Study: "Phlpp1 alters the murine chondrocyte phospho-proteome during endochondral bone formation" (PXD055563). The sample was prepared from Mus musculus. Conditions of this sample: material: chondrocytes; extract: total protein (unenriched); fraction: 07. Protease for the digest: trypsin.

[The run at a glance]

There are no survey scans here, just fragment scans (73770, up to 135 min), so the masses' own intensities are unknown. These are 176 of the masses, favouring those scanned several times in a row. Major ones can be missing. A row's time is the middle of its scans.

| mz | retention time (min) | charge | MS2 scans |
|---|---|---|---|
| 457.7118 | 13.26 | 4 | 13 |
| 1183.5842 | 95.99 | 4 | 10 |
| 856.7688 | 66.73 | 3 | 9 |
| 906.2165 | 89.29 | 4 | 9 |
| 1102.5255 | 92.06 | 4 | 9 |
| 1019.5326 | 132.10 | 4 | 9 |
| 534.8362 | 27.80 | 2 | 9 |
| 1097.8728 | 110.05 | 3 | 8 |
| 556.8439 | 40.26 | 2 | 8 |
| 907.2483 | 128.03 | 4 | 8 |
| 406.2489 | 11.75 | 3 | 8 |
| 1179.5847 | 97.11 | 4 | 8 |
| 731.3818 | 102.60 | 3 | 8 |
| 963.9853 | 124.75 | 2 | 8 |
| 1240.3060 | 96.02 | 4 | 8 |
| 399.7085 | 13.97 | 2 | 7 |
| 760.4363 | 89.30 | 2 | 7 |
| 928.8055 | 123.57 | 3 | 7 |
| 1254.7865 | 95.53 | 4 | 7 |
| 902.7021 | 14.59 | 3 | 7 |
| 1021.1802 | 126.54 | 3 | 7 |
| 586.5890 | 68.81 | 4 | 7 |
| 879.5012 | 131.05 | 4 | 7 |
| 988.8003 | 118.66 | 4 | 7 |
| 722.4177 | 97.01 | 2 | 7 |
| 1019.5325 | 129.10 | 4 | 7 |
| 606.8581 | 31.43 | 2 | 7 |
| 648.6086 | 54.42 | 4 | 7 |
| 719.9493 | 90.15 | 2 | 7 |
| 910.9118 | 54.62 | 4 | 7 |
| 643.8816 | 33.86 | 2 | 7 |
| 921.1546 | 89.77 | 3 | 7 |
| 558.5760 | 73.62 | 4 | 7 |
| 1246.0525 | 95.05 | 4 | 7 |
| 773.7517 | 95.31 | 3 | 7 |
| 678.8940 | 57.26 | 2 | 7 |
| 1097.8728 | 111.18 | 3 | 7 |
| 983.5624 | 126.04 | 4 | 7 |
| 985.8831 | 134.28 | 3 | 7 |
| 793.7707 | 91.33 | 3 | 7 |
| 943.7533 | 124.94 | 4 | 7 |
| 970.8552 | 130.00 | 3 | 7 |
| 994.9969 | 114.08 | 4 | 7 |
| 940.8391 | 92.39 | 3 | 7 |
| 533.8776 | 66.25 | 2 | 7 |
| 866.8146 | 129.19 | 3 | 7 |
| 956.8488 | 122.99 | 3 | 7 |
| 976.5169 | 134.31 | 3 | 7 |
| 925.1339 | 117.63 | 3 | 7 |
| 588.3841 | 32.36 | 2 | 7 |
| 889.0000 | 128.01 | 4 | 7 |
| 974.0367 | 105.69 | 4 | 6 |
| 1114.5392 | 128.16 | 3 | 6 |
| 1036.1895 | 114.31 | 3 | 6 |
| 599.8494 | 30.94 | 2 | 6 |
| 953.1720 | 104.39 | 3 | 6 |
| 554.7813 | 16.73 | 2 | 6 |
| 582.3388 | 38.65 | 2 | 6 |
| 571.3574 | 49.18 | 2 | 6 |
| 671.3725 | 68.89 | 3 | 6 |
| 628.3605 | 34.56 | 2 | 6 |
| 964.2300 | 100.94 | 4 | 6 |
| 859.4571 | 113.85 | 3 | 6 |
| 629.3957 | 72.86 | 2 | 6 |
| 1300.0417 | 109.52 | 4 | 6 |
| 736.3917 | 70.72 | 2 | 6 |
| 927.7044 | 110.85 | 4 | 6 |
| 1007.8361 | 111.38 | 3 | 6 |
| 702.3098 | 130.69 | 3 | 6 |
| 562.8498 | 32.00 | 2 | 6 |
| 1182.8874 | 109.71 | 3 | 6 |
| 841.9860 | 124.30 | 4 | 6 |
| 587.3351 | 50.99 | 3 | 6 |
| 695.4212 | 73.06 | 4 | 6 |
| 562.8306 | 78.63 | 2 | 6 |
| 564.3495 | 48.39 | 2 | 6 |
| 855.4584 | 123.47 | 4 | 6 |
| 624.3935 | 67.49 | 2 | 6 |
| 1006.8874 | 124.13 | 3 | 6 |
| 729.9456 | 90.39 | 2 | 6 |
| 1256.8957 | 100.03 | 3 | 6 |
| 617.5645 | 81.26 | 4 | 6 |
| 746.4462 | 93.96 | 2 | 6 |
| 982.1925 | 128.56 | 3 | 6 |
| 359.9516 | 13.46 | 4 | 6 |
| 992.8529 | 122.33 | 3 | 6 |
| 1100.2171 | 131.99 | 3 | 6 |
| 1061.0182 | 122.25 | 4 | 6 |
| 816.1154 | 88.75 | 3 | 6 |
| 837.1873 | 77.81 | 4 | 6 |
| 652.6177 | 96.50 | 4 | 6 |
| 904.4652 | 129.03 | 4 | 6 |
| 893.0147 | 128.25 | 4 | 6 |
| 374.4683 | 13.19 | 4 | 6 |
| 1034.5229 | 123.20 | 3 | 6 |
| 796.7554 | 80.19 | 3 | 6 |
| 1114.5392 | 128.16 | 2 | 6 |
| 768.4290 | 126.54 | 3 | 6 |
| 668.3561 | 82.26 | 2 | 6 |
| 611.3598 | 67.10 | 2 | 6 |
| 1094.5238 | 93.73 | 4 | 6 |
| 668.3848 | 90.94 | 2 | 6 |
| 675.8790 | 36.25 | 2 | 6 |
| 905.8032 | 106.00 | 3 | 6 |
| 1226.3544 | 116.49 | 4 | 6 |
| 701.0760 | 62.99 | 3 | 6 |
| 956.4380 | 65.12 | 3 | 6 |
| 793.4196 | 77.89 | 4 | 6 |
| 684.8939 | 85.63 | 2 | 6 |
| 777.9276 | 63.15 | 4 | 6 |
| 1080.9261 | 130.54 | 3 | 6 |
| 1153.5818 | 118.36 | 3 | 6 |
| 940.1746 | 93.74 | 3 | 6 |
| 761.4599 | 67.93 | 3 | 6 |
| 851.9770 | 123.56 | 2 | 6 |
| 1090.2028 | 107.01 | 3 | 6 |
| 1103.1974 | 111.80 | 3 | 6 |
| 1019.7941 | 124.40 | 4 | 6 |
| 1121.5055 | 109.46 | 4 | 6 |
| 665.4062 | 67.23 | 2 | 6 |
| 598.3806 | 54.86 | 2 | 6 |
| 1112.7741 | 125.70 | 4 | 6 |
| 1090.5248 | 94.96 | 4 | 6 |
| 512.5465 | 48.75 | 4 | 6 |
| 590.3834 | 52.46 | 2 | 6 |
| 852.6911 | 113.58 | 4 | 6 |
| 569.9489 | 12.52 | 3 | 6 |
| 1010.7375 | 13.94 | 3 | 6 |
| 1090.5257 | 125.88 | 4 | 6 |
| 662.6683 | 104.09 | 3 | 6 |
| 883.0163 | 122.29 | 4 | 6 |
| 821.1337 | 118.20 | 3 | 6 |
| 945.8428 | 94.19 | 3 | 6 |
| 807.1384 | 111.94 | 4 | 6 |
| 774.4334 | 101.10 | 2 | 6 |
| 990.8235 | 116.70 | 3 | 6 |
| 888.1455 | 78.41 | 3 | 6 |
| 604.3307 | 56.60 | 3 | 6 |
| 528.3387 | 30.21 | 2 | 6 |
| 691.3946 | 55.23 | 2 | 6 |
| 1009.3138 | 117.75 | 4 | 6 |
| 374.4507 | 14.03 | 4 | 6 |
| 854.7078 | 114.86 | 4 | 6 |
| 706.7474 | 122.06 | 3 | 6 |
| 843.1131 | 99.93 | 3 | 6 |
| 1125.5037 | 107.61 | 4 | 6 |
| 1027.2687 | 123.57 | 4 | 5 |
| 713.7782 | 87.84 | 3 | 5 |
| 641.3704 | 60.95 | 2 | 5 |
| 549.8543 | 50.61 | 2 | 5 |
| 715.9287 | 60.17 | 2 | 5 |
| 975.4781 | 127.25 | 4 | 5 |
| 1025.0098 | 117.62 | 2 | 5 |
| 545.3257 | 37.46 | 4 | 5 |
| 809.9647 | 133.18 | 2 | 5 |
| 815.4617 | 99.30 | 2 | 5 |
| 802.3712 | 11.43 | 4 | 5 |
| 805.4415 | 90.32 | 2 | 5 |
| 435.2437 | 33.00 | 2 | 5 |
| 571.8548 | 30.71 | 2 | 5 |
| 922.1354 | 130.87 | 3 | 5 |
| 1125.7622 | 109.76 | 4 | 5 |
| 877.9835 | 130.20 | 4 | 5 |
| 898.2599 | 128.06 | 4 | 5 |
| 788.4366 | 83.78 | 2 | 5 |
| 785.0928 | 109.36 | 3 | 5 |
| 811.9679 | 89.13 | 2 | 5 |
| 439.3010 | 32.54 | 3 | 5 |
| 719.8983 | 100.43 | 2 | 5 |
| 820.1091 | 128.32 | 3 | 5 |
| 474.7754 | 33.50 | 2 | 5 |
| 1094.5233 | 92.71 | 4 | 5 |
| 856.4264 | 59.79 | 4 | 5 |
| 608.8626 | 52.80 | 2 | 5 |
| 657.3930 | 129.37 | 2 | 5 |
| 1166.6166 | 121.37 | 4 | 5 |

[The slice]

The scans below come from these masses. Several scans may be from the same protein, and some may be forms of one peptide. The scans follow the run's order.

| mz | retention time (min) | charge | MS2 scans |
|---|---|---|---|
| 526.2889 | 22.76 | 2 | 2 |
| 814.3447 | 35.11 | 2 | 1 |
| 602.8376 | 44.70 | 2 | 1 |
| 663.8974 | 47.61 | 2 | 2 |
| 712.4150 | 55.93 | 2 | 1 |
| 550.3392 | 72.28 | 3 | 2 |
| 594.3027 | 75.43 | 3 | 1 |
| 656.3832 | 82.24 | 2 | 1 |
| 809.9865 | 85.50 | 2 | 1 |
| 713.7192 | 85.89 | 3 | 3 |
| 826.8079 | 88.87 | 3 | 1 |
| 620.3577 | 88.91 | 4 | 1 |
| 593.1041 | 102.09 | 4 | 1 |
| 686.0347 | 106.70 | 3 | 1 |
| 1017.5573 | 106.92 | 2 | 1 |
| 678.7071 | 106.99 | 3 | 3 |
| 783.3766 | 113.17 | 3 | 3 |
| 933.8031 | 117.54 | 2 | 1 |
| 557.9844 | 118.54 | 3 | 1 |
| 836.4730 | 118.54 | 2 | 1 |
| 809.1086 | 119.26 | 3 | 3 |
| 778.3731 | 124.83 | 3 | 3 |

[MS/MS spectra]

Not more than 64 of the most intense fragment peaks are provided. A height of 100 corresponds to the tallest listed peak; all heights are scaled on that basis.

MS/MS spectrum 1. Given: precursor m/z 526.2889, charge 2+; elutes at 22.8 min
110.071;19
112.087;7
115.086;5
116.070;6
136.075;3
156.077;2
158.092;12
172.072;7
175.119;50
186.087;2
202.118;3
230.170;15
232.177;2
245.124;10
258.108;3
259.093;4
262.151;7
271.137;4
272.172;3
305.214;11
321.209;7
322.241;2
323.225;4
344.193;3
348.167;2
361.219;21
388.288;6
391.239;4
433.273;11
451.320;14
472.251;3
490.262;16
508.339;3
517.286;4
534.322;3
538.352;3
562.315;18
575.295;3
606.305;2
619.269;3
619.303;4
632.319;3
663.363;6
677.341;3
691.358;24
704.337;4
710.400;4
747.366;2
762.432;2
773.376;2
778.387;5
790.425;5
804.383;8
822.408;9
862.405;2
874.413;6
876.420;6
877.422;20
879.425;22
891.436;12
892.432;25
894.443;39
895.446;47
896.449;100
Peaks accounted for:
- y1 +R, 175.119
- y2 +S, 262.151
- y4 +DL, 490.262
- y5 +E, 619.303
- b2 +[TMTpro]-GA, 433.273
- b3 +E, 562.315
- b4 +D, 677.341
- b5 +L, 790.425
- y1-NH3, 158.092
- y2-NH3, 245.124
- y4-H2O, 472.251
- a3, 534.322
- a5, 762.432
- precursor-H2O 2+, 517.286
- immonium R-NH3, 112.087
- whole tag, 305.214
Assignment: [TMTpro]-GAEDLSR
Confidence: about even
Protein: Kinesin-like protein KIF28 (Kif28, D3YXS5), if the peptide is right

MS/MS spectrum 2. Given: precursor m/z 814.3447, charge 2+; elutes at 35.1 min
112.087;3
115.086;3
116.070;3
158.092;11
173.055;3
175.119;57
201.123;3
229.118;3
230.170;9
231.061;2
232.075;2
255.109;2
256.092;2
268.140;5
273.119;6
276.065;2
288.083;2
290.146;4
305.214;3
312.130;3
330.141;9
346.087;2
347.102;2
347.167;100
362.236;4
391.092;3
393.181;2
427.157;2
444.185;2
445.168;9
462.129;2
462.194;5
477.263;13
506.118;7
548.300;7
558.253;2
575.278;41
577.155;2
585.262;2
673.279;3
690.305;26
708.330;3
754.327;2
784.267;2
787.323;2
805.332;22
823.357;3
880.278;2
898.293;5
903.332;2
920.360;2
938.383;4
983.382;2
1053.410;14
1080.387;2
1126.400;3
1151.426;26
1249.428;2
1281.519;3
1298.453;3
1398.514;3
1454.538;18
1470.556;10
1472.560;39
Peaks accounted for:
- y1 +R, 175.119
- y2 +D, 290.146
- y3 +G, 347.167
- y4 +D, 462.194
- y5 +I, 575.278
- y6 +D, 690.305
- y7 +D, 805.332
- y8 +D, 920.360
- y9 +C[Carbamidomethyl], 1080.387
- y10 +A, 1151.426
- b1 +[TMTpro]-G, 362.236
- b2 +D, 477.263
- b3 +A, 548.300
- b4 +C[Carbamidomethyl], 708.330
- b5 +D, 823.357
- b6 +D, 938.383
- b7 +D, 1053.410
- b9 +ID, 1281.519
- y1-NH3, 158.092
- y2-NH3, 273.119
- y3-NH3, 330.141
- y4-H2O, 444.185
- y4-NH3, 445.168
- y5-NH3, 558.253
- y6-NH3, 673.279
- y7-H2O, 787.323
- y8-NH3, 903.332
- y11-NH3, 1249.428
- internal-DG, 173.055
- internal-DI-CO, 201.123
- internal-DI, 229.118
- internal-DD, 231.061
- internal-AC[Carbamidomethyl], 232.075
- internal-C[Carbamidomethyl]D, 276.065
- internal-DGD, 288.083
- internal-DDD, 346.087
- internal-DAC[Carbamidomethyl], 347.102
- internal-C[Carbamidomethyl]DD, 391.092
- internal-DAC[Carbamidomethyl]D, 462.129
- internal-C[Carbamidomethyl]DDD, 506.118
- immonium R-NH3, 112.087
- whole tag, 305.214
Assignment: [TMTpro]-GDAC[Carbamidomethyl]DDDIDGDR
Confidence: almost certain
Protein: Cartilage oligomeric matrix protein (Comp, Q9R0G6)

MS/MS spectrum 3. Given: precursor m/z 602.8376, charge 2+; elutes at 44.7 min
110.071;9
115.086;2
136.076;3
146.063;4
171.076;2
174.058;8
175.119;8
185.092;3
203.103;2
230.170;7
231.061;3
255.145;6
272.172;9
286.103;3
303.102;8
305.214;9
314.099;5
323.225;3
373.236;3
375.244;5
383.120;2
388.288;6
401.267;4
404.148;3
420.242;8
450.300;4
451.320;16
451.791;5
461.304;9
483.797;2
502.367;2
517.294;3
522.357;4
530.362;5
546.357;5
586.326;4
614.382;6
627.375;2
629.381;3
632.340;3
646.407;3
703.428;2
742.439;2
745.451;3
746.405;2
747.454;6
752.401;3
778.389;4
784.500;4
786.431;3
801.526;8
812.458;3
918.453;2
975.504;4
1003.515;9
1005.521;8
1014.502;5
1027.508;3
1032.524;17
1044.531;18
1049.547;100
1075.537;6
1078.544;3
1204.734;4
Peaks accounted for:
- y1 +R, 175.119
- y2 +P, 272.172
- y4 +PK[TMTpro], 801.526
- y4 2+, 401.267
- y5 2+ +T, 451.791
- b1 +[Acetyl]-M, 174.058
- b2 +E, 303.102
- b3 +T, 404.148
- y2-NH3, 255.145
- y4-NH3, 784.500
- a1, 146.063
- whole tag, 305.214
Assignment: [Acetyl]-METPK[TMTpro]PR
Confidence: almost certain
Protein: Interferon regulatory factor 3 (Irf3, P70671)

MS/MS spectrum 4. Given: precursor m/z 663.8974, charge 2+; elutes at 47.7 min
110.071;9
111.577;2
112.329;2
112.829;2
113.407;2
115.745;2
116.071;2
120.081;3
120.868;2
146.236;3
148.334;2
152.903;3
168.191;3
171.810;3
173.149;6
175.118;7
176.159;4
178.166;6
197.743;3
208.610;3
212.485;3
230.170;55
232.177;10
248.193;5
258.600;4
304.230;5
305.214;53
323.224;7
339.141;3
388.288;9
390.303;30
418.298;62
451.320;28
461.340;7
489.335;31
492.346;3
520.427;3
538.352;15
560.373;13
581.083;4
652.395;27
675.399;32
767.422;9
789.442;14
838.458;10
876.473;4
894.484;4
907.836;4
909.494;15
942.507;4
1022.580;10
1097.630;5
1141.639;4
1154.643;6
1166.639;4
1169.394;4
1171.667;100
Peaks accounted for:
- y1 +K[TMTpro], 451.320
- y2 +S, 538.352
- y3 +N, 652.395
- y4 +D, 767.422
- y5 +A, 838.458
- y6 +A, 909.494
- b1 +[TMTpro]-L, 418.298
- b2 +A, 489.335
- b3 +A, 560.373
- b4 +D, 675.399
- b5 +N, 789.442
- b6 +S, 876.473
- a1, 390.303
- a2, 461.340
- whole tag, 305.214
Assignment: [TMTpro]-LAADNSK[TMTpro]
Confidence: almost certain
Protein: Interferon regulatory factor 3 (Irf3, P70671)

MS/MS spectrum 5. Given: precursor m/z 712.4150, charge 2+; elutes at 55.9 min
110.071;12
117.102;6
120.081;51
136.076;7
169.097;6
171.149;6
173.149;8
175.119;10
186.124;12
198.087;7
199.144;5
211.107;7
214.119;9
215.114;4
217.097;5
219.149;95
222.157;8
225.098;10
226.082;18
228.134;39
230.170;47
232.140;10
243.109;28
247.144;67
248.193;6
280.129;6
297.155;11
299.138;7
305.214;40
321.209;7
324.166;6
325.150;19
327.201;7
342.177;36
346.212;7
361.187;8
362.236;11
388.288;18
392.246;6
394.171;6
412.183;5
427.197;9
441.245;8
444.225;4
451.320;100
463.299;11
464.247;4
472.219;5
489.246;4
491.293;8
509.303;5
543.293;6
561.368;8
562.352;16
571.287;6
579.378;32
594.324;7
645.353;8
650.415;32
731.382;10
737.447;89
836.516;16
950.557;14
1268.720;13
Peaks accounted for:
- y1 +K[TMTpro], 451.320
- y2 +Q, 579.378
- y3 +A, 650.415
- y4 +S, 737.447
- y5 +V, 836.516
- y6 +N, 950.557
- b2 +FV, 247.144
- b3 +V, 346.212
- y2-H2O, 561.368
- y2-NH3, 562.352
- b5-NH3, 571.287
- a2, 219.149
- internal-VV-CO, 171.149
- internal-NV-CO, 186.124
- internal-VV, 199.144
- internal-NV, 214.119
- internal-QN-CO, 215.114
- internal-VQ, 228.134
- internal-QN, 243.109
- internal-VVQ, 327.201
- internal-VQN, 342.177
- internal-VVQN, 441.245
- immonium F, 120.081
- whole tag, 305.214
Assignment: FVVQNVSAQK[TMTpro]
Confidence: almost certain
Protein: Heat shock protein 105 kDa (Hsph1, Q61699)

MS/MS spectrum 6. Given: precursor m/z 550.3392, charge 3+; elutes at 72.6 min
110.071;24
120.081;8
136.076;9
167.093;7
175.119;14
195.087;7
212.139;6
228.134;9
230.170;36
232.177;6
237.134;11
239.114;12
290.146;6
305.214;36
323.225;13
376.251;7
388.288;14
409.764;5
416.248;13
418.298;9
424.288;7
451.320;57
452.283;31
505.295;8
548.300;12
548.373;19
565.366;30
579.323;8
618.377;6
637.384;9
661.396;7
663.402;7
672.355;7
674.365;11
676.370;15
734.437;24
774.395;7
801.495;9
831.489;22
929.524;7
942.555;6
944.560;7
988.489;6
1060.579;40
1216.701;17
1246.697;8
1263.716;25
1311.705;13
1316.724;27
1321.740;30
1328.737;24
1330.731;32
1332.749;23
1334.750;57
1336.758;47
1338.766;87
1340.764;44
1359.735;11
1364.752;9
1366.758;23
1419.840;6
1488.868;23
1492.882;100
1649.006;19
Peaks accounted for:
- y1 +K[TMTpro], 451.320
- y3 +GE, 637.384
- y4 +P, 734.437
- y5 +P, 831.489
- y5 2+, 416.248
- b1 +[TMTpro]-F, 452.283
- b2 +L, 565.366
- b4 2+ +PR, 409.764
- b4-NH3, 801.495
- a1, 424.288
- precursor, 1649.006
- immonium F, 120.081
- whole tag, 305.214
Assignment: [TMTpro]-FLPRPPGEK[TMTpro]
Confidence: almost certain
Protein: H/ACA ribonucleoprotein complex subunit 1 (Gar1, Q9CY66)

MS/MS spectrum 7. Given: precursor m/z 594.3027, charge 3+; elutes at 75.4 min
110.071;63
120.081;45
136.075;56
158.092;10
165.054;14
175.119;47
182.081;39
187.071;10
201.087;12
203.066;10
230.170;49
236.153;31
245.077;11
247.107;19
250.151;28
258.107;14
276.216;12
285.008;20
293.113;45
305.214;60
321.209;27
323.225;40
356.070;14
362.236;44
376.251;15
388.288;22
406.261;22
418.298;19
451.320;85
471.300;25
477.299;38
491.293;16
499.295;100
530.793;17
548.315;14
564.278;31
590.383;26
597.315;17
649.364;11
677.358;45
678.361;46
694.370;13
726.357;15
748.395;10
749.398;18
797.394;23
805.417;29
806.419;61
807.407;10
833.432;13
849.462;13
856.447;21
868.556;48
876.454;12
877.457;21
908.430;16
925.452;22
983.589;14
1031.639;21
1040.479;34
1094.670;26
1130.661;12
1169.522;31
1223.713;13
Peaks accounted for:
- y1 +R, 175.119
- y4 +QFF, 597.315
- y5 +E, 726.357
- y6 +A, 797.394
- y7 +Q, 925.452
- y8 +D, 1040.479
- y9 +E, 1169.522
- b1 +[TMTpro]-G, 362.236
- b2 +H, 499.295
- b2 2+, 250.151
- b5 +IED, 856.447
- y1-NH3, 158.092
- y7-NH3, 908.430
- a2, 471.300
- immonium H, 110.071
- immonium F, 120.081
- whole tag, 305.214
Assignment: [TMTpro]-GHIEDQAEQFFR
Confidence: almost certain
Protein: GPI-anchor transamidase (Pigk, Q9CXY9)

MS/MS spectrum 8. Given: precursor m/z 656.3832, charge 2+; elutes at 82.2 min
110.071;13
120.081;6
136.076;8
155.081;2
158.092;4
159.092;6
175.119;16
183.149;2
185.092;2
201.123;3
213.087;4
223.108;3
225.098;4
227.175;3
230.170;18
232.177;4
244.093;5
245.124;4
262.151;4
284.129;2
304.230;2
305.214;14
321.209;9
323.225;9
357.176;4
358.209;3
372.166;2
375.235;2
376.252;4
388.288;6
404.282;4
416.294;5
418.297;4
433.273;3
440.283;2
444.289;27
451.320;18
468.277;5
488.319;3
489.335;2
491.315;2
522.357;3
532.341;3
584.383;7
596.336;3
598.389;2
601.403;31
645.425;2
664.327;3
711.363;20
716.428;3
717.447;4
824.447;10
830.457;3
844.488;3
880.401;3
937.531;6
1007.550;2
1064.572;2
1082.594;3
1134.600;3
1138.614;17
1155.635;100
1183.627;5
Peaks accounted for:
- y1 +R, 175.119
- y2 +S, 262.151
- y3 +I, 375.235
- y4 +L, 488.319
- y5 +L, 601.403
- y6 +D, 716.428
- y7 +Q, 844.488
- b1 +[TMTpro]-Y, 468.277
- b2 +Q, 596.336
- b3 +D, 711.363
- b4 +L, 824.447
- b5 +L, 937.531
- y1-NH3, 158.092
- y2-NH3, 245.124
- y3-NH3, 358.209
- a1, 440.283
- internal-QDL, 357.176
- immonium Y, 136.076
- whole tag, 305.214
Assignment: [TMTpro]-YQDLLISR
Confidence: almost certain
Protein: 2-(3-amino-3-carboxypropyl)histidine synthase subunit 2 (Dph2, Q9CR25)

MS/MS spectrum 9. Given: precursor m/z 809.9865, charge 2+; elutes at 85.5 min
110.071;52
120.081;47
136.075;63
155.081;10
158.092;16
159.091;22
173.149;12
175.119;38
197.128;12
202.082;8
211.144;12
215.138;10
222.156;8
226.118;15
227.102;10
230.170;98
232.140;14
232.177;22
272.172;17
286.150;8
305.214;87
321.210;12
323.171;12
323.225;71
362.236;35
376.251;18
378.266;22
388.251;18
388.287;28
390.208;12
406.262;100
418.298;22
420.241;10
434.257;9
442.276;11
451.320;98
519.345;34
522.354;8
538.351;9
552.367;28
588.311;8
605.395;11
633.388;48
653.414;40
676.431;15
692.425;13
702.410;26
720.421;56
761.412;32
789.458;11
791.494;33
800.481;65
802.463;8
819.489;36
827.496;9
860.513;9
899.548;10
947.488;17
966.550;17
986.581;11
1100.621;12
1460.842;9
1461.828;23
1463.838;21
Peaks accounted for:
- y1 +K[TMTpro], 451.320
- y2 +T, 552.367
- y3 +T, 653.414
- y4 +F, 800.481
- y5 +V, 899.548
- y6 +S, 986.581
- y7 +N, 1100.621
- b1 +[TMTpro]-T, 406.262
- b2 +L, 519.345
- b3 +N, 633.388
- b4 +S, 720.421
- b5 +V, 819.489
- b6 +F, 966.550
- b4-H2O, 702.410
- b5-NH3, 802.463
- a1, 378.266
- a3, 605.395
- a4, 692.425
- a5, 791.494
- immonium F, 120.081
- whole tag, 305.214
Assignment: [TMTpro]-TLNSVFTTK[TMTpro]
Confidence: almost certain
Protein: Zinc finger CCCH-type antiviral protein 1 (Zc3hav1, Q3UPF5)

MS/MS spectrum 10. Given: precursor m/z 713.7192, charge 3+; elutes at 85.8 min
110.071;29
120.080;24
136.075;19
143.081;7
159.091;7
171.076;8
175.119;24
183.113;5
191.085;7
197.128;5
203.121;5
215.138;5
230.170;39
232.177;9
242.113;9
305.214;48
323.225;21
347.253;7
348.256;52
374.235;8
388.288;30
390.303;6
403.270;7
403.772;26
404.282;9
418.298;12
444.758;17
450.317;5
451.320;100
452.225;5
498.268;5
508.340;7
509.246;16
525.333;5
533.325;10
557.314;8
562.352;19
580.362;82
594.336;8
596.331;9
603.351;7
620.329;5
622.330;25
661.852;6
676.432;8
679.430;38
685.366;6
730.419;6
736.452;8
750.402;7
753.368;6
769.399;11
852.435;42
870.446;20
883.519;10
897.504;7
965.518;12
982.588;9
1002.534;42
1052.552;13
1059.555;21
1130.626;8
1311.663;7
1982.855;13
Peaks accounted for:
- y1 +K[TMTpro], 451.320
- y2 +E, 580.362
- y3 +V, 679.430
- y5 +SM, 897.504
- b4, 452.225
- b5 +G, 509.246
- b6 +I, 622.330
- b7 +F, 769.399
- b8 +T, 870.446
- y2-H2O, 562.352
- y11-H2O 2+, 750.402
- b8-H2O, 852.435
- b9-H2O, 965.518
- b10-H2O, 1052.552
- b13-H2O, 1311.663
- a6, 594.336
- internal-TI-H2O, 197.128
- internal-TI, 215.138
- immonium H, 110.071
- immonium F, 120.080
- whole tag, 305.214
Assignment: VNTHGIFTISTASMVEK[TMTpro]
Confidence: almost certain
Protein: Heat shock protein 105 kDa (Hsph1, Q61699)

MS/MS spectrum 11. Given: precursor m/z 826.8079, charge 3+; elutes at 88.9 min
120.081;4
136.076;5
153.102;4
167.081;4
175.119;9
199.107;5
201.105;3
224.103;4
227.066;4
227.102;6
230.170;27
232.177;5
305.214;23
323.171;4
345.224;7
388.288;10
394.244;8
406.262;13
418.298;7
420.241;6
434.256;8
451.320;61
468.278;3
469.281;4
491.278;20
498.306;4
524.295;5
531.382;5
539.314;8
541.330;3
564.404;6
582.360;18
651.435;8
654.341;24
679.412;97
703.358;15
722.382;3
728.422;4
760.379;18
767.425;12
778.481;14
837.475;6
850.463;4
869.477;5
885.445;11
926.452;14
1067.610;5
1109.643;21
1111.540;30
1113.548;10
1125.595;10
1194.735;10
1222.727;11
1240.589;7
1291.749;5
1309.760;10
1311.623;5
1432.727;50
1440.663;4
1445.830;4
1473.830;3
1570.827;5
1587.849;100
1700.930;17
Peaks accounted for:
- y1 +K[TMTpro], 451.320
- y2 +M, 582.360
- y3 +P, 679.412
- y4 +V, 778.481
- b1 +[TMTpro]-E, 434.256
- b3 2+ +K[TMTpro]E, 498.306
- b4 +N, 1109.643
- b5 +L, 1222.727
- b6 +S, 1309.760
- b8 +YD, 1587.849
- b9 +L, 1700.930
- b6-H2O, 1291.749
- b8-NH3, 1570.827
- a1, 406.262
- a5, 1194.735
- immonium Y, 136.076
- whole tag, 305.214
Assignment: [TMTpro]-EK[TMTpro]ENLSYDLVPMK[TMTpro]
Confidence: almost certain
Protein: Heat shock protein 105 kDa (Hsph1, Q61699)

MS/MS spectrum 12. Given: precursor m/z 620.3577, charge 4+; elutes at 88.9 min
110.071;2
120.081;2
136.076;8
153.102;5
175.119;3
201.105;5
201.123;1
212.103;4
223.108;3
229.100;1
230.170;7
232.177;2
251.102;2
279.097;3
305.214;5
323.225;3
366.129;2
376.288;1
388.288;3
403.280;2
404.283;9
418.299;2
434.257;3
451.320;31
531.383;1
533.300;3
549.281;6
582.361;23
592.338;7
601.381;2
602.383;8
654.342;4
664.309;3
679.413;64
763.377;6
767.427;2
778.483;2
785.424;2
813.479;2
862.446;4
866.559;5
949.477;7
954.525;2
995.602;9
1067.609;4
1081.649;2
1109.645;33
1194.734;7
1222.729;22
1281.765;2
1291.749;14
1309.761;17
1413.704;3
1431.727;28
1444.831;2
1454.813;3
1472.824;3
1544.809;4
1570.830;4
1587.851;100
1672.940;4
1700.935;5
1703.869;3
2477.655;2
The same neutral mass as scan 11, at another charge and at about the same time. Shared peaks include scan 11's b5, b6, b8, b9, y1, y2, y3 and y4.
Peaks accounted for:
- y1 +K[TMTpro], 451.320
- y2 +M, 582.361
- y3 +P, 679.413
- y4 +V, 778.483
- b1 +[TMTpro]-E, 434.257
- b2 +K[TMTpro], 866.559
- b3 +E, 995.602
- b4 +N, 1109.645
- b5 +L, 1222.729
- b6 +S, 1309.761
- b7 +Y, 1472.824
- b8 +D, 1587.851
- b9 +L, 1700.935
- b6-H2O, 1291.749
- b7-H2O, 1454.813
- b8-NH3, 1570.830
- b8-H2O 2+, 785.424
- a4, 1081.649
- a5, 1194.734
- a6, 1281.765
- a7, 1444.831
- a9, 1672.940
- internal-PM-CO, 201.105
- internal-LS, 201.123
- internal-SY-CO, 223.108
- internal-PM, 229.100
- internal-SY, 251.102
- internal-YD, 279.097
- internal-SYD, 366.129
- immonium Y, 136.076
- whole tag, 305.214
Assignment: [TMTpro]-EK[TMTpro]ENLSYDLVPMK[TMTpro]
Confidence: almost certain
Protein: Heat shock protein 105 kDa (Hsph1, Q61699)
Likely co-fragmented peptide: [TMTpro]-VPTPNVSVVDLTC[Carbamidomethyl]R, charge 3, m/z 621.01; its peaks: y1 175.119, y4 549.281, b3 602.383, y5 664.309, y6 763.377, b5 813.479, y7 862.446, y8 949.477

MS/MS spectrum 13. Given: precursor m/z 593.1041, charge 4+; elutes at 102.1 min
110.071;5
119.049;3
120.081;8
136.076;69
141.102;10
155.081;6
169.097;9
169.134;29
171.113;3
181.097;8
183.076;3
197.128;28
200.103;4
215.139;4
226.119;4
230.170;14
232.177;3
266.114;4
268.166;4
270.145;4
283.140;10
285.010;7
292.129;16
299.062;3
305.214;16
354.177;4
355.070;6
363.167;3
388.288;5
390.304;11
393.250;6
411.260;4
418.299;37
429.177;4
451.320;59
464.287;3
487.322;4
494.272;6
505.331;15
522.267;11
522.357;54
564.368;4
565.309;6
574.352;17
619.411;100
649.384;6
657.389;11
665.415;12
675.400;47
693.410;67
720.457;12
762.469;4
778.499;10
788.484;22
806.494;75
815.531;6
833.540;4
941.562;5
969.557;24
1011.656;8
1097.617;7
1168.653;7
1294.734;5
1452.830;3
Peaks accounted for:
- y1 +K[TMTpro], 451.320
- y2 +A, 522.357
- y3 +P, 619.411
- y4 +T, 720.457
- y5 +L, 833.540
- b1 +[TMTpro]-I, 418.299
- b2 +S, 505.331
- b4 +ST, 693.410
- b5 +L, 806.494
- b6 +Y, 969.557
- b7 +Q, 1097.617
- b8 +A, 1168.653
- y5-H2O, 815.531
- y7-H2O, 1011.656
- b2-H2O, 487.322
- b3-H2O, 574.352
- b4-H2O, 675.400
- b5-H2O, 788.484
- a1, 390.304
- a3, 564.368
- a4, 665.415
- a5, 778.499
- a6, 941.562
- internal-AP-CO, 141.102
- internal-AP, 169.097
- internal-PV-CO, 169.134
- internal-PV, 197.128
- internal-QA, 200.103
- internal-TL, 215.139
- internal-APV, 268.166
- internal-TAP, 270.145
- internal-YQ, 292.129
- internal-YQA, 363.167
- internal-PVLT, 411.260
- immonium Y, 136.076
- whole tag, 305.214
Assignment: [TMTpro]-ISSTLYQATAPVLTPAK[TMTpro]
Confidence: almost certain
Protein: Dolichyl-diphosphooligosaccharide--protein glycosyltransferase subunit KCP2 (Krtcap2, Q5RL79)

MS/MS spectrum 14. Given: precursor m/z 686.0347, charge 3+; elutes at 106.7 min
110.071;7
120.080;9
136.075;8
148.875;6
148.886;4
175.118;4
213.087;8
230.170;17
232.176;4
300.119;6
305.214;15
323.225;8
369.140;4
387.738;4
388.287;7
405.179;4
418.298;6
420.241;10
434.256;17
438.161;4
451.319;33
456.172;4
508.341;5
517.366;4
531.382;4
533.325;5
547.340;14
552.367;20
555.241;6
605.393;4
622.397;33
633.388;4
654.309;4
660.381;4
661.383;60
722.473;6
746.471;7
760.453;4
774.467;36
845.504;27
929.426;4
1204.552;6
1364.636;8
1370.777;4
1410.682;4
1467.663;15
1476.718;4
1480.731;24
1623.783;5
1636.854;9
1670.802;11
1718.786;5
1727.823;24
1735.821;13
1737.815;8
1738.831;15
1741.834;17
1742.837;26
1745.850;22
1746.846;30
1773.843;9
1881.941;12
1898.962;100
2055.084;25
Peaks accounted for:
- y1 +K[TMTpro], 451.319
- y2 +G, 508.341
- y9, 1410.682
- y11 +LL, 1636.854
- b1 +[TMTpro]-D, 420.241
- b2 +L, 533.325
- b4 +LN, 760.453
- immonium Y, 136.075
- whole tag, 305.214
Assignment: [TMTpro]-DLLNMYIETEGK[TMTpro] plus a sodium ion in place of a proton (+21.982 Da), site not determined
Confidence: about even
Protein: Heat shock protein 105 kDa (Hsph1, Q61699), if the peptide is right

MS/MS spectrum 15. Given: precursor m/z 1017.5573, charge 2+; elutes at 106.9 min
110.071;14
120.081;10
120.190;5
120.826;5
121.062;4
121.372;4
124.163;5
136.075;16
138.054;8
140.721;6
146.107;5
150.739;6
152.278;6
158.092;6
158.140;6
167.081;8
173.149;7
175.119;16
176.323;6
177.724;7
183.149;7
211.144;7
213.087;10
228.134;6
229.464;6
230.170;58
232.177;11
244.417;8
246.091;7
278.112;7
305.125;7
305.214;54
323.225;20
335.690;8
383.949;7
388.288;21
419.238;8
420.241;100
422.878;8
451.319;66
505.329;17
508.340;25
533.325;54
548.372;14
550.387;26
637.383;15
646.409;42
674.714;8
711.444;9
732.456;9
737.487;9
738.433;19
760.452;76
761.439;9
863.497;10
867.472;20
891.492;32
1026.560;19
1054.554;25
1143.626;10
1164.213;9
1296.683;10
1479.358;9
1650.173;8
Peaks accounted for:
- y1 +K[TMTpro], 451.319
- y2 +G, 508.340
- y3 +E, 637.383
- y4 +T, 738.433
- y5 +E, 867.472
- y7 +YI, 1143.626
- b1 +[TMTpro]-D, 420.241
- b2 +L, 533.325
- b3 +L, 646.409
- b4 +N, 760.452
- b5 +M, 891.492
- b6 +Y, 1054.554
- b8 +IE, 1296.683
- a2, 505.329
- a4, 732.456
- a5, 863.497
- a6, 1026.560
- internal-LN, 228.134
- internal-NM, 246.091
- immonium Y, 136.075
- whole tag, 305.214
Assignment: [TMTpro]-DLLNMYIETEGK[TMTpro]
Confidence: almost certain
Protein: Heat shock protein 105 kDa (Hsph1, Q61699)

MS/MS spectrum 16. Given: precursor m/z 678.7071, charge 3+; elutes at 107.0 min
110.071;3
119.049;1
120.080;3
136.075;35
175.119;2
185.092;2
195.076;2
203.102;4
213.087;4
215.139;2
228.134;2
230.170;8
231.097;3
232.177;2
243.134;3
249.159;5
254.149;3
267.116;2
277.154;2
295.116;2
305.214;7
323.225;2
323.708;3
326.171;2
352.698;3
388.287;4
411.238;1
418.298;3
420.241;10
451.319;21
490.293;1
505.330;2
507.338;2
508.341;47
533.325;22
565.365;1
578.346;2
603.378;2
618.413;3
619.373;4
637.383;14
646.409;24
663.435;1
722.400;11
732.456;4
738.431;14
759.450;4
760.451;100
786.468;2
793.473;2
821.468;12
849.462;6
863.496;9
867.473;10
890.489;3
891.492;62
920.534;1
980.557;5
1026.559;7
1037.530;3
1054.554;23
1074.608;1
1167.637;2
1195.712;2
Same neutral mass as scan 15, at another charge and at about the same time. Recurring here: that scan's b4, b5, b6, y1, y2, y3, y4 and y5.
Peaks accounted for:
- y1 +K[TMTpro], 451.319
- y2 +G, 508.341
- y3 +E, 637.383
- y4 +T, 738.431
- y5 +E, 867.473
- y6 +I, 980.557
- b1 +[TMTpro]-D, 420.241
- b2 +L, 533.325
- b3 +L, 646.409
- b4 +N, 760.451
- b5 +M, 891.492
- b6 +Y, 1054.554
- b7 +I, 1167.637
- y3-H2O, 619.373
- y5-H2O, 849.462
- b6-NH3, 1037.530
- a2, 505.330
- a3, 618.413
- a4, 732.456
- a5, 863.496
- a6, 1026.559
- internal-ET-CO, 203.102
- internal-ET-H2O, 213.087
- internal-IE-CO, 215.139
- internal-LN, 228.134
- internal-ET, 231.097
- internal-IE, 243.134
- internal-YI-CO, 249.159
- internal-YI, 277.154
- immonium Y, 136.075
- whole tag, 305.214
Assignment: [TMTpro]-DLLNMYIETEGK[TMTpro]
Confidence: almost certain
Protein: Heat shock protein 105 kDa (Hsph1, Q61699)

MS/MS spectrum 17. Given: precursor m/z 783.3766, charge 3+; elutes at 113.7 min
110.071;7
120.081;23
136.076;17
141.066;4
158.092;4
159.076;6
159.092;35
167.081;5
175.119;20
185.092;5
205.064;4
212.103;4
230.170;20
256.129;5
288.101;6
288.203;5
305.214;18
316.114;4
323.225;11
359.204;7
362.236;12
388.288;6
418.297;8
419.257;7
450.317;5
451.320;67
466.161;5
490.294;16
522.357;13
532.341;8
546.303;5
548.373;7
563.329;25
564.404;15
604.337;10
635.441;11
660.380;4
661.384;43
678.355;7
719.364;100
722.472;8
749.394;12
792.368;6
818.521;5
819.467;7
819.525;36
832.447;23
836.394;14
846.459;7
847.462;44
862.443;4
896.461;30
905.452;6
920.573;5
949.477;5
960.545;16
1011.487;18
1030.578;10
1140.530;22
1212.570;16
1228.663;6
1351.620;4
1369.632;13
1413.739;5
Peaks accounted for:
- y1 +R, 175.119
- y2 +L, 288.203
- y4 +QF, 563.329
- y5 +D, 678.355
- y6 +A, 749.394
- y7 +F, 896.461
- y8 +D, 1011.487
- y9 +E, 1140.530
- y12 +GTA, 1369.632
- b1 +[TMTpro]-G, 362.236
- b2 +Q, 490.294
- b3 +N, 604.337
- b4 +D, 719.364
- b5 +L, 832.447
- y1-NH3, 158.092
- y4-NH3, 546.303
- y12-H2O, 1351.620
- internal-AED, 316.114
- immonium F, 120.081
- whole tag, 305.214
Assignment: [TMTpro]-GQNDLM[Oxidation]GTAEDFADQFLR
Confidence: almost certain
Protein: Surfeit locus protein 4 (Surf4, Q64310)

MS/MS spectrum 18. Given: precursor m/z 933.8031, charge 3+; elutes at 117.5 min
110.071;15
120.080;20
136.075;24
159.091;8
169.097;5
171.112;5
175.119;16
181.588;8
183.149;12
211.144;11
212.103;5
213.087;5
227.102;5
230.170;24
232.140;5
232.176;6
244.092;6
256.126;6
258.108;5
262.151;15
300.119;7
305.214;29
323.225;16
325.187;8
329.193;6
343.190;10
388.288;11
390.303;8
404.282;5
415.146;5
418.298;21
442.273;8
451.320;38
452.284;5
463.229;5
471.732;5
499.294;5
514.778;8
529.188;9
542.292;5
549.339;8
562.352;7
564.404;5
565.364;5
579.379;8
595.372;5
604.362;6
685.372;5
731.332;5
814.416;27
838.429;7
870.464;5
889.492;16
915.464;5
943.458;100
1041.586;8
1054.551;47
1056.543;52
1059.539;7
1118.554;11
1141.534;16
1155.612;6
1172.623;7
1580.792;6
Peaks accounted for:
- y1 +R, 175.119
- y2 +S, 262.151
- y9, 1118.554
- b1 +[TMTpro]-H, 442.273
- b2 +G, 499.294
- b3 +W, 685.372
- b3 2+, 343.190
- b4 +E, 814.416
- b5 +E, 943.458
- b6 +L, 1056.543
- b7 +V, 1155.612
- y6-CH4SO, 731.332
- y9-CH4SO, 1054.551
- y13-CH4SO, 1580.792
- b5-H2O 2+, 463.229
- a5, 915.464
- internal-PLIQ, 452.284
- immonium H, 110.071
- immonium Y, 136.075
- immonium W, 159.091
- whole tag, 305.214
Assignment: [TMTpro]-HGWEELVYYTVPLIQEM[Oxidation]ESR
Confidence: almost certain
Protein: Protein NipSnap homolog 2 (Nipsnap2, O55126)

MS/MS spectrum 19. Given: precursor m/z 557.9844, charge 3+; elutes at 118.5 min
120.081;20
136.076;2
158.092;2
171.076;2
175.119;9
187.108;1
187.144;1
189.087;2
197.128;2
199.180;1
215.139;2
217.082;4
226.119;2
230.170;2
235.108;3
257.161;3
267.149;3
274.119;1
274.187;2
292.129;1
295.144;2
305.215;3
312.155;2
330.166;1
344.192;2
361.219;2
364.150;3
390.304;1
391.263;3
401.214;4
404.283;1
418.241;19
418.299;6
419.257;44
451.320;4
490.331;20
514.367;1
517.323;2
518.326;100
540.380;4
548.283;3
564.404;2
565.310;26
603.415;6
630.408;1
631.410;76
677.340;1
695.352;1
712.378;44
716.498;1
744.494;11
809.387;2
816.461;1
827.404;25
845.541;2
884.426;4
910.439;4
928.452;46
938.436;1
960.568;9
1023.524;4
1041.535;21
Peaks accounted for:
- y1 +R, 175.119
- y2 +V, 274.187
- y3 +S, 361.219
- y4 +G, 418.241
- y5 +F, 565.310
- y6 +F, 712.378
- y7 +D, 827.404
- y8 +T, 928.452
- y9 +I, 1041.535
- b1 +[TMTpro]-N, 419.257
- b2 +V, 518.326
- b3 +L, 631.410
- b4 +I, 744.494
- b5 +T, 845.541
- b6 +D, 960.568
- y1-NH3, 158.092
- y2-NH3, 257.161
- y3-NH3, 344.192
- y4-NH3, 401.214
- y5-NH3, 548.283
- y6-NH3, 695.352
- y7-H2O, 809.387
- y8-H2O, 910.439
- y9-H2O, 1023.524
- a1, 391.263
- a2, 490.331
- a3, 603.415
- a4, 716.498
- internal-SV, 187.108
- internal-IT-CO, 187.144
- internal-TD-CO, 189.087
- internal-IT-H2O, 197.128
- internal-IT, 215.139
- internal-TD, 217.082
- internal-FF-CO, 267.149
- internal-FGS-H2O, 274.119
- internal-FGS, 292.129
- internal-FF, 295.144
- internal-ITD-H2O, 312.155
- internal-ITD, 330.166
- internal-TDF, 364.150
- immonium F, 120.081
- whole tag, 305.215
Assignment: [TMTpro]-NVLITDFFGSVR
Confidence: almost certain
Protein: GPI-anchor transamidase (Pigk, Q9CXY9)

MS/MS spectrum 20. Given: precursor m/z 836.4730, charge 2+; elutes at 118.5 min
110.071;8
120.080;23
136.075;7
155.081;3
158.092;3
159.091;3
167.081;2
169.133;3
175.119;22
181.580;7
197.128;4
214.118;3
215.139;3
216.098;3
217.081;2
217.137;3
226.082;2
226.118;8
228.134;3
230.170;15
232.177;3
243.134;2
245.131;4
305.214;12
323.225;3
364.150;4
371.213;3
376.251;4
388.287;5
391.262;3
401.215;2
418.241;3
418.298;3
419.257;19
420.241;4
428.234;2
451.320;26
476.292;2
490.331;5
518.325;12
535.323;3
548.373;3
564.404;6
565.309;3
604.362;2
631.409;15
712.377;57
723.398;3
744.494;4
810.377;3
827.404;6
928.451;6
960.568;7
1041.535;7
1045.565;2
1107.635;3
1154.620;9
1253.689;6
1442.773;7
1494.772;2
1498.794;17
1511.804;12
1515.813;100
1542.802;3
Same neutral mass as scan 19, in a different charge state and at about the same time. The peaks in common include scan 19's b6, y1, y4, y5, y6, y7, y8 and y9.
Peaks accounted for:
- y1 +R, 175.119
- y4 +GSV, 418.241
- y5 +F, 565.309
- y6 +F, 712.377
- y7 +D, 827.404
- y8 +T, 928.451
- y9 +I, 1041.535
- y10 +L, 1154.620
- y11 +V, 1253.689
- b1 +[TMTpro]-N, 419.257
- b2 +V, 518.325
- b3 +L, 631.409
- b4 +I, 744.494
- b6 +TD, 960.568
- b7 +F, 1107.635
- y1-NH3, 158.092
- y4-NH3, 401.215
- y7-NH3, 810.377
- a1, 391.262
- a2, 490.331
- internal-IT-H2O, 197.128
- internal-IT, 215.139
- internal-TD, 217.081
- internal-TDF, 364.150
- immonium F, 120.080
- whole tag, 305.214
Assignment: [TMTpro]-NVLITDFFGSVR
Confidence: almost certain
Protein: GPI-anchor transamidase (Pigk, Q9CXY9)

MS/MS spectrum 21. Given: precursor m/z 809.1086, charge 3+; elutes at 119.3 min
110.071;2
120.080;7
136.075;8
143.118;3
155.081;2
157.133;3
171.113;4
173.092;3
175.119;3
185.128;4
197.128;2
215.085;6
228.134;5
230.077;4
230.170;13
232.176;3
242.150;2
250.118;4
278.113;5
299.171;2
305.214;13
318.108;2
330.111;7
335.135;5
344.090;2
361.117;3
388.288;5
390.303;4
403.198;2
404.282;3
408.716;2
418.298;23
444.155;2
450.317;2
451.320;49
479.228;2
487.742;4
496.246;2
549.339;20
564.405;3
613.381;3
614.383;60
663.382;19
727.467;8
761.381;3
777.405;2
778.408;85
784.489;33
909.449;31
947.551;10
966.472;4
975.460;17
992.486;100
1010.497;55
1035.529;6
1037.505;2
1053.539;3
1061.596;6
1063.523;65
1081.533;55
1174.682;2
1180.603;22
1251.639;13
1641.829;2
Peaks accounted for:
- y1 +K[TMTpro], 451.320
- y2 +Y, 614.383
- y3 +I, 727.467
- y4 +G, 784.489
- y5 +Y, 947.551
- y6 +N, 1061.596
- y7 +L, 1174.682
- b1 +[TMTpro]-L, 418.298
- b2 +M, 549.339
- b3 +N, 663.382
- b4 +D, 778.408
- b5 +M, 909.449
- b6 +T, 1010.497
- b7 +A, 1081.533
- b8 +V, 1180.603
- b9 +A, 1251.639
- b12 +LNY, 1641.829
- b4-NH3, 761.381
- b6-H2O, 992.486
- b7-H2O, 1063.523
- a1, 390.303
- a7, 1053.539
- internal-AV-CO, 143.118
- internal-TA-H2O, 155.081
- internal-AL-CO, 157.133
- internal-AV, 171.113
- internal-TA, 173.092
- internal-AL, 185.128
- internal-LN, 228.134
- internal-ND, 230.077
- internal-AVA, 242.150
- internal-NY-CO, 250.118
- internal-NY, 278.113
- internal-ALN, 299.171
- internal-NYG, 335.135
- internal-MND, 361.117
- internal-MTAV, 403.198
- immonium Y, 136.075
- whole tag, 305.214
Assignment: [TMTpro]-LMNDMTAVALNYGIYK[TMTpro]
Confidence: almost certain
Protein: Heat shock protein 105 kDa (Hsph1, Q61699)

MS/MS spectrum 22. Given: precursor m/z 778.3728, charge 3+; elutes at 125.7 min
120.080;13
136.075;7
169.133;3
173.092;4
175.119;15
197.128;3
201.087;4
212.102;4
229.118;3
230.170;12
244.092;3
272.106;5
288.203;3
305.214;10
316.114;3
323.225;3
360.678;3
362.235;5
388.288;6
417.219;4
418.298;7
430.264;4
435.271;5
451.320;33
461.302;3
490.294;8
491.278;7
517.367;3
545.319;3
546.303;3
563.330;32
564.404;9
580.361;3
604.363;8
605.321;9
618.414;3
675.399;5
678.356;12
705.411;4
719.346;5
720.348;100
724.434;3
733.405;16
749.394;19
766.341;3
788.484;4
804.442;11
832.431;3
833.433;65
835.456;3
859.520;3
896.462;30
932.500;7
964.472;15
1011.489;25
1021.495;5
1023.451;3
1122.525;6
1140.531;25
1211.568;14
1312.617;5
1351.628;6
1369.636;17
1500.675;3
Relative to scan 17, the neutral mass is about 15.01 Da lighter. Shared peaks include that scan's y2, y4, y5, y6, y7, y8, y9 and y12.
Peaks accounted for:
- y1 +R, 175.119
- y2 +L, 288.203
- y3 +F, 435.271
- y4 +Q, 563.330
- y5 +D, 678.356
- y6 +A, 749.394
- y7 +F, 896.462
- y8 +D, 1011.489
- y9 +E, 1140.531
- y10 +A, 1211.568
- y11 +T, 1312.617
- y12 +G, 1369.636
- y13 +M, 1500.675
- b1 +[TMTpro]-G, 362.235
- b2 +Q, 490.294
- b3 +N[Deamidated], 605.321
- b4 +D, 720.348
- b5 +L, 833.433
- b6 +M, 964.472
- b7 +G, 1021.495
- y4-H2O, 545.319
- y4-NH3, 546.303
- y12-H2O, 1351.628
- internal-TA, 173.092
- internal-AE, 201.087
- internal-DL, 229.118
- internal-QN[Deamidated], 244.092
- internal-AED, 316.114
- immonium F, 120.080
- whole tag, 305.214
Assignment: [TMTpro]-GQN[Deamidated]DLMGTAEDFADQFLR
Confidence: highly likely
Alternative assignments: [TMTpro]-GQ[Deamidated]NDLMGTAEDFADQFLR (less likely)
Protein: Surfeit locus protein 4 (Surf4, Q64310)

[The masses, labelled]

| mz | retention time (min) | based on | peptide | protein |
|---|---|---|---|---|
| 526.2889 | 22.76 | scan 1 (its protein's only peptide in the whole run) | [TMTpro]-GAEDLSR (only a guess) | Kif28, if the peptide is right (rests on one peptide) |
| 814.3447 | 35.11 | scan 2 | [TMTpro]-GDAC[Carbamidomethyl]DDDIDGDR | Comp |
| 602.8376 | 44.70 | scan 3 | [Acetyl]-METPK[TMTpro]PR | Irf3 |
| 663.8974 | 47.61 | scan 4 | [TMTpro]-LAADNSK[TMTpro] | Irf3 |
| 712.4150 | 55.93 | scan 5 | FVVQNVSAQK[TMTpro] | Hsph1 |
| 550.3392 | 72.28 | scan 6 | [TMTpro]-FLPRPPGEK[TMTpro] | Gar1 |
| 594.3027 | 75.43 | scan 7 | [TMTpro]-GHIEDQAEQFFR | Pigk |
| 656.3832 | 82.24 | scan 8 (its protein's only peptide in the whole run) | [TMTpro]-YQDLLISR | Dph2 (rests on one peptide) |
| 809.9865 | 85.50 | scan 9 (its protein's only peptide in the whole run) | [TMTpro]-TLNSVFTTK[TMTpro] | Zc3hav1 (rests on one peptide) |
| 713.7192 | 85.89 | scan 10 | VNTHGIFTISTASMVEK[TMTpro] | Hsph1 |
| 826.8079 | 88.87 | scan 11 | [TMTpro]-EK[TMTpro]ENLSYDLVPMK[TMTpro] | Hsph1 |
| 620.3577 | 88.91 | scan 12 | [TMTpro]-EK[TMTpro]ENLSYDLVPMK[TMTpro] | Hsph1 |
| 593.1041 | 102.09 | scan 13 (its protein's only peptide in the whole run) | [TMTpro]-ISSTLYQATAPVLTPAK[TMTpro] | Krtcap2 (rests on one peptide) |
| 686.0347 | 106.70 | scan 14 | [TMTpro]-DLLNMYIETEGK[TMTpro] and a sodium ion in place of a proton (+21.982 Da), position not fixed by the fragments (only a guess) | Hsph1, if the peptide is right |
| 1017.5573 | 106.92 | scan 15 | [TMTpro]-DLLNMYIETEGK[TMTpro] | Hsph1 |
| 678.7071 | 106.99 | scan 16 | [TMTpro]-DLLNMYIETEGK[TMTpro] | Hsph1 |
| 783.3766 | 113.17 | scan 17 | [TMTpro]-GQNDLM[Oxidation]GTAEDFADQFLR | Surf4 |
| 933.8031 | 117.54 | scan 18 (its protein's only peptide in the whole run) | [TMTpro]-HGWEELVYYTVPLIQEM[Oxidation]ESR | Nipsnap2 (rests on one peptide) |
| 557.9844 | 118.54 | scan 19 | [TMTpro]-NVLITDFFGSVR | Pigk |
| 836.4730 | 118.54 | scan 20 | [TMTpro]-NVLITDFFGSVR | Pigk |
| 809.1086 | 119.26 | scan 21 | [TMTpro]-LMNDMTAVALNYGIYK[TMTpro] | Hsph1 |
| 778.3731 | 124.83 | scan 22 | [TMTpro]-GQN[Deamidated]DLMGTAEDFADQFLR (site uncertain) | Surf4 |

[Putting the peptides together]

- Scans 3 and 4: 2 peptides of Interferon regulatory factor 3 (Irf3, P70671). These scans cover residues 1-7 and 92-98 of its 419 residues.
- Scans 5, 10, 11, 12, 15, 16 and 21: 5 peptides of Heat shock protein 105 kDa (Hsph1, Q61699). These scans cover residues 83-95, 170-185, 462-471, 484-500 and 610-621 of its 858 residues. Scan 14 may belong here too.
- Scans 7, 19 and 20: 2 peptides of GPI-anchor transamidase (Pigk, Q9CXY9). These scans cover residues 28-39 and 297-308 of its 395 residues.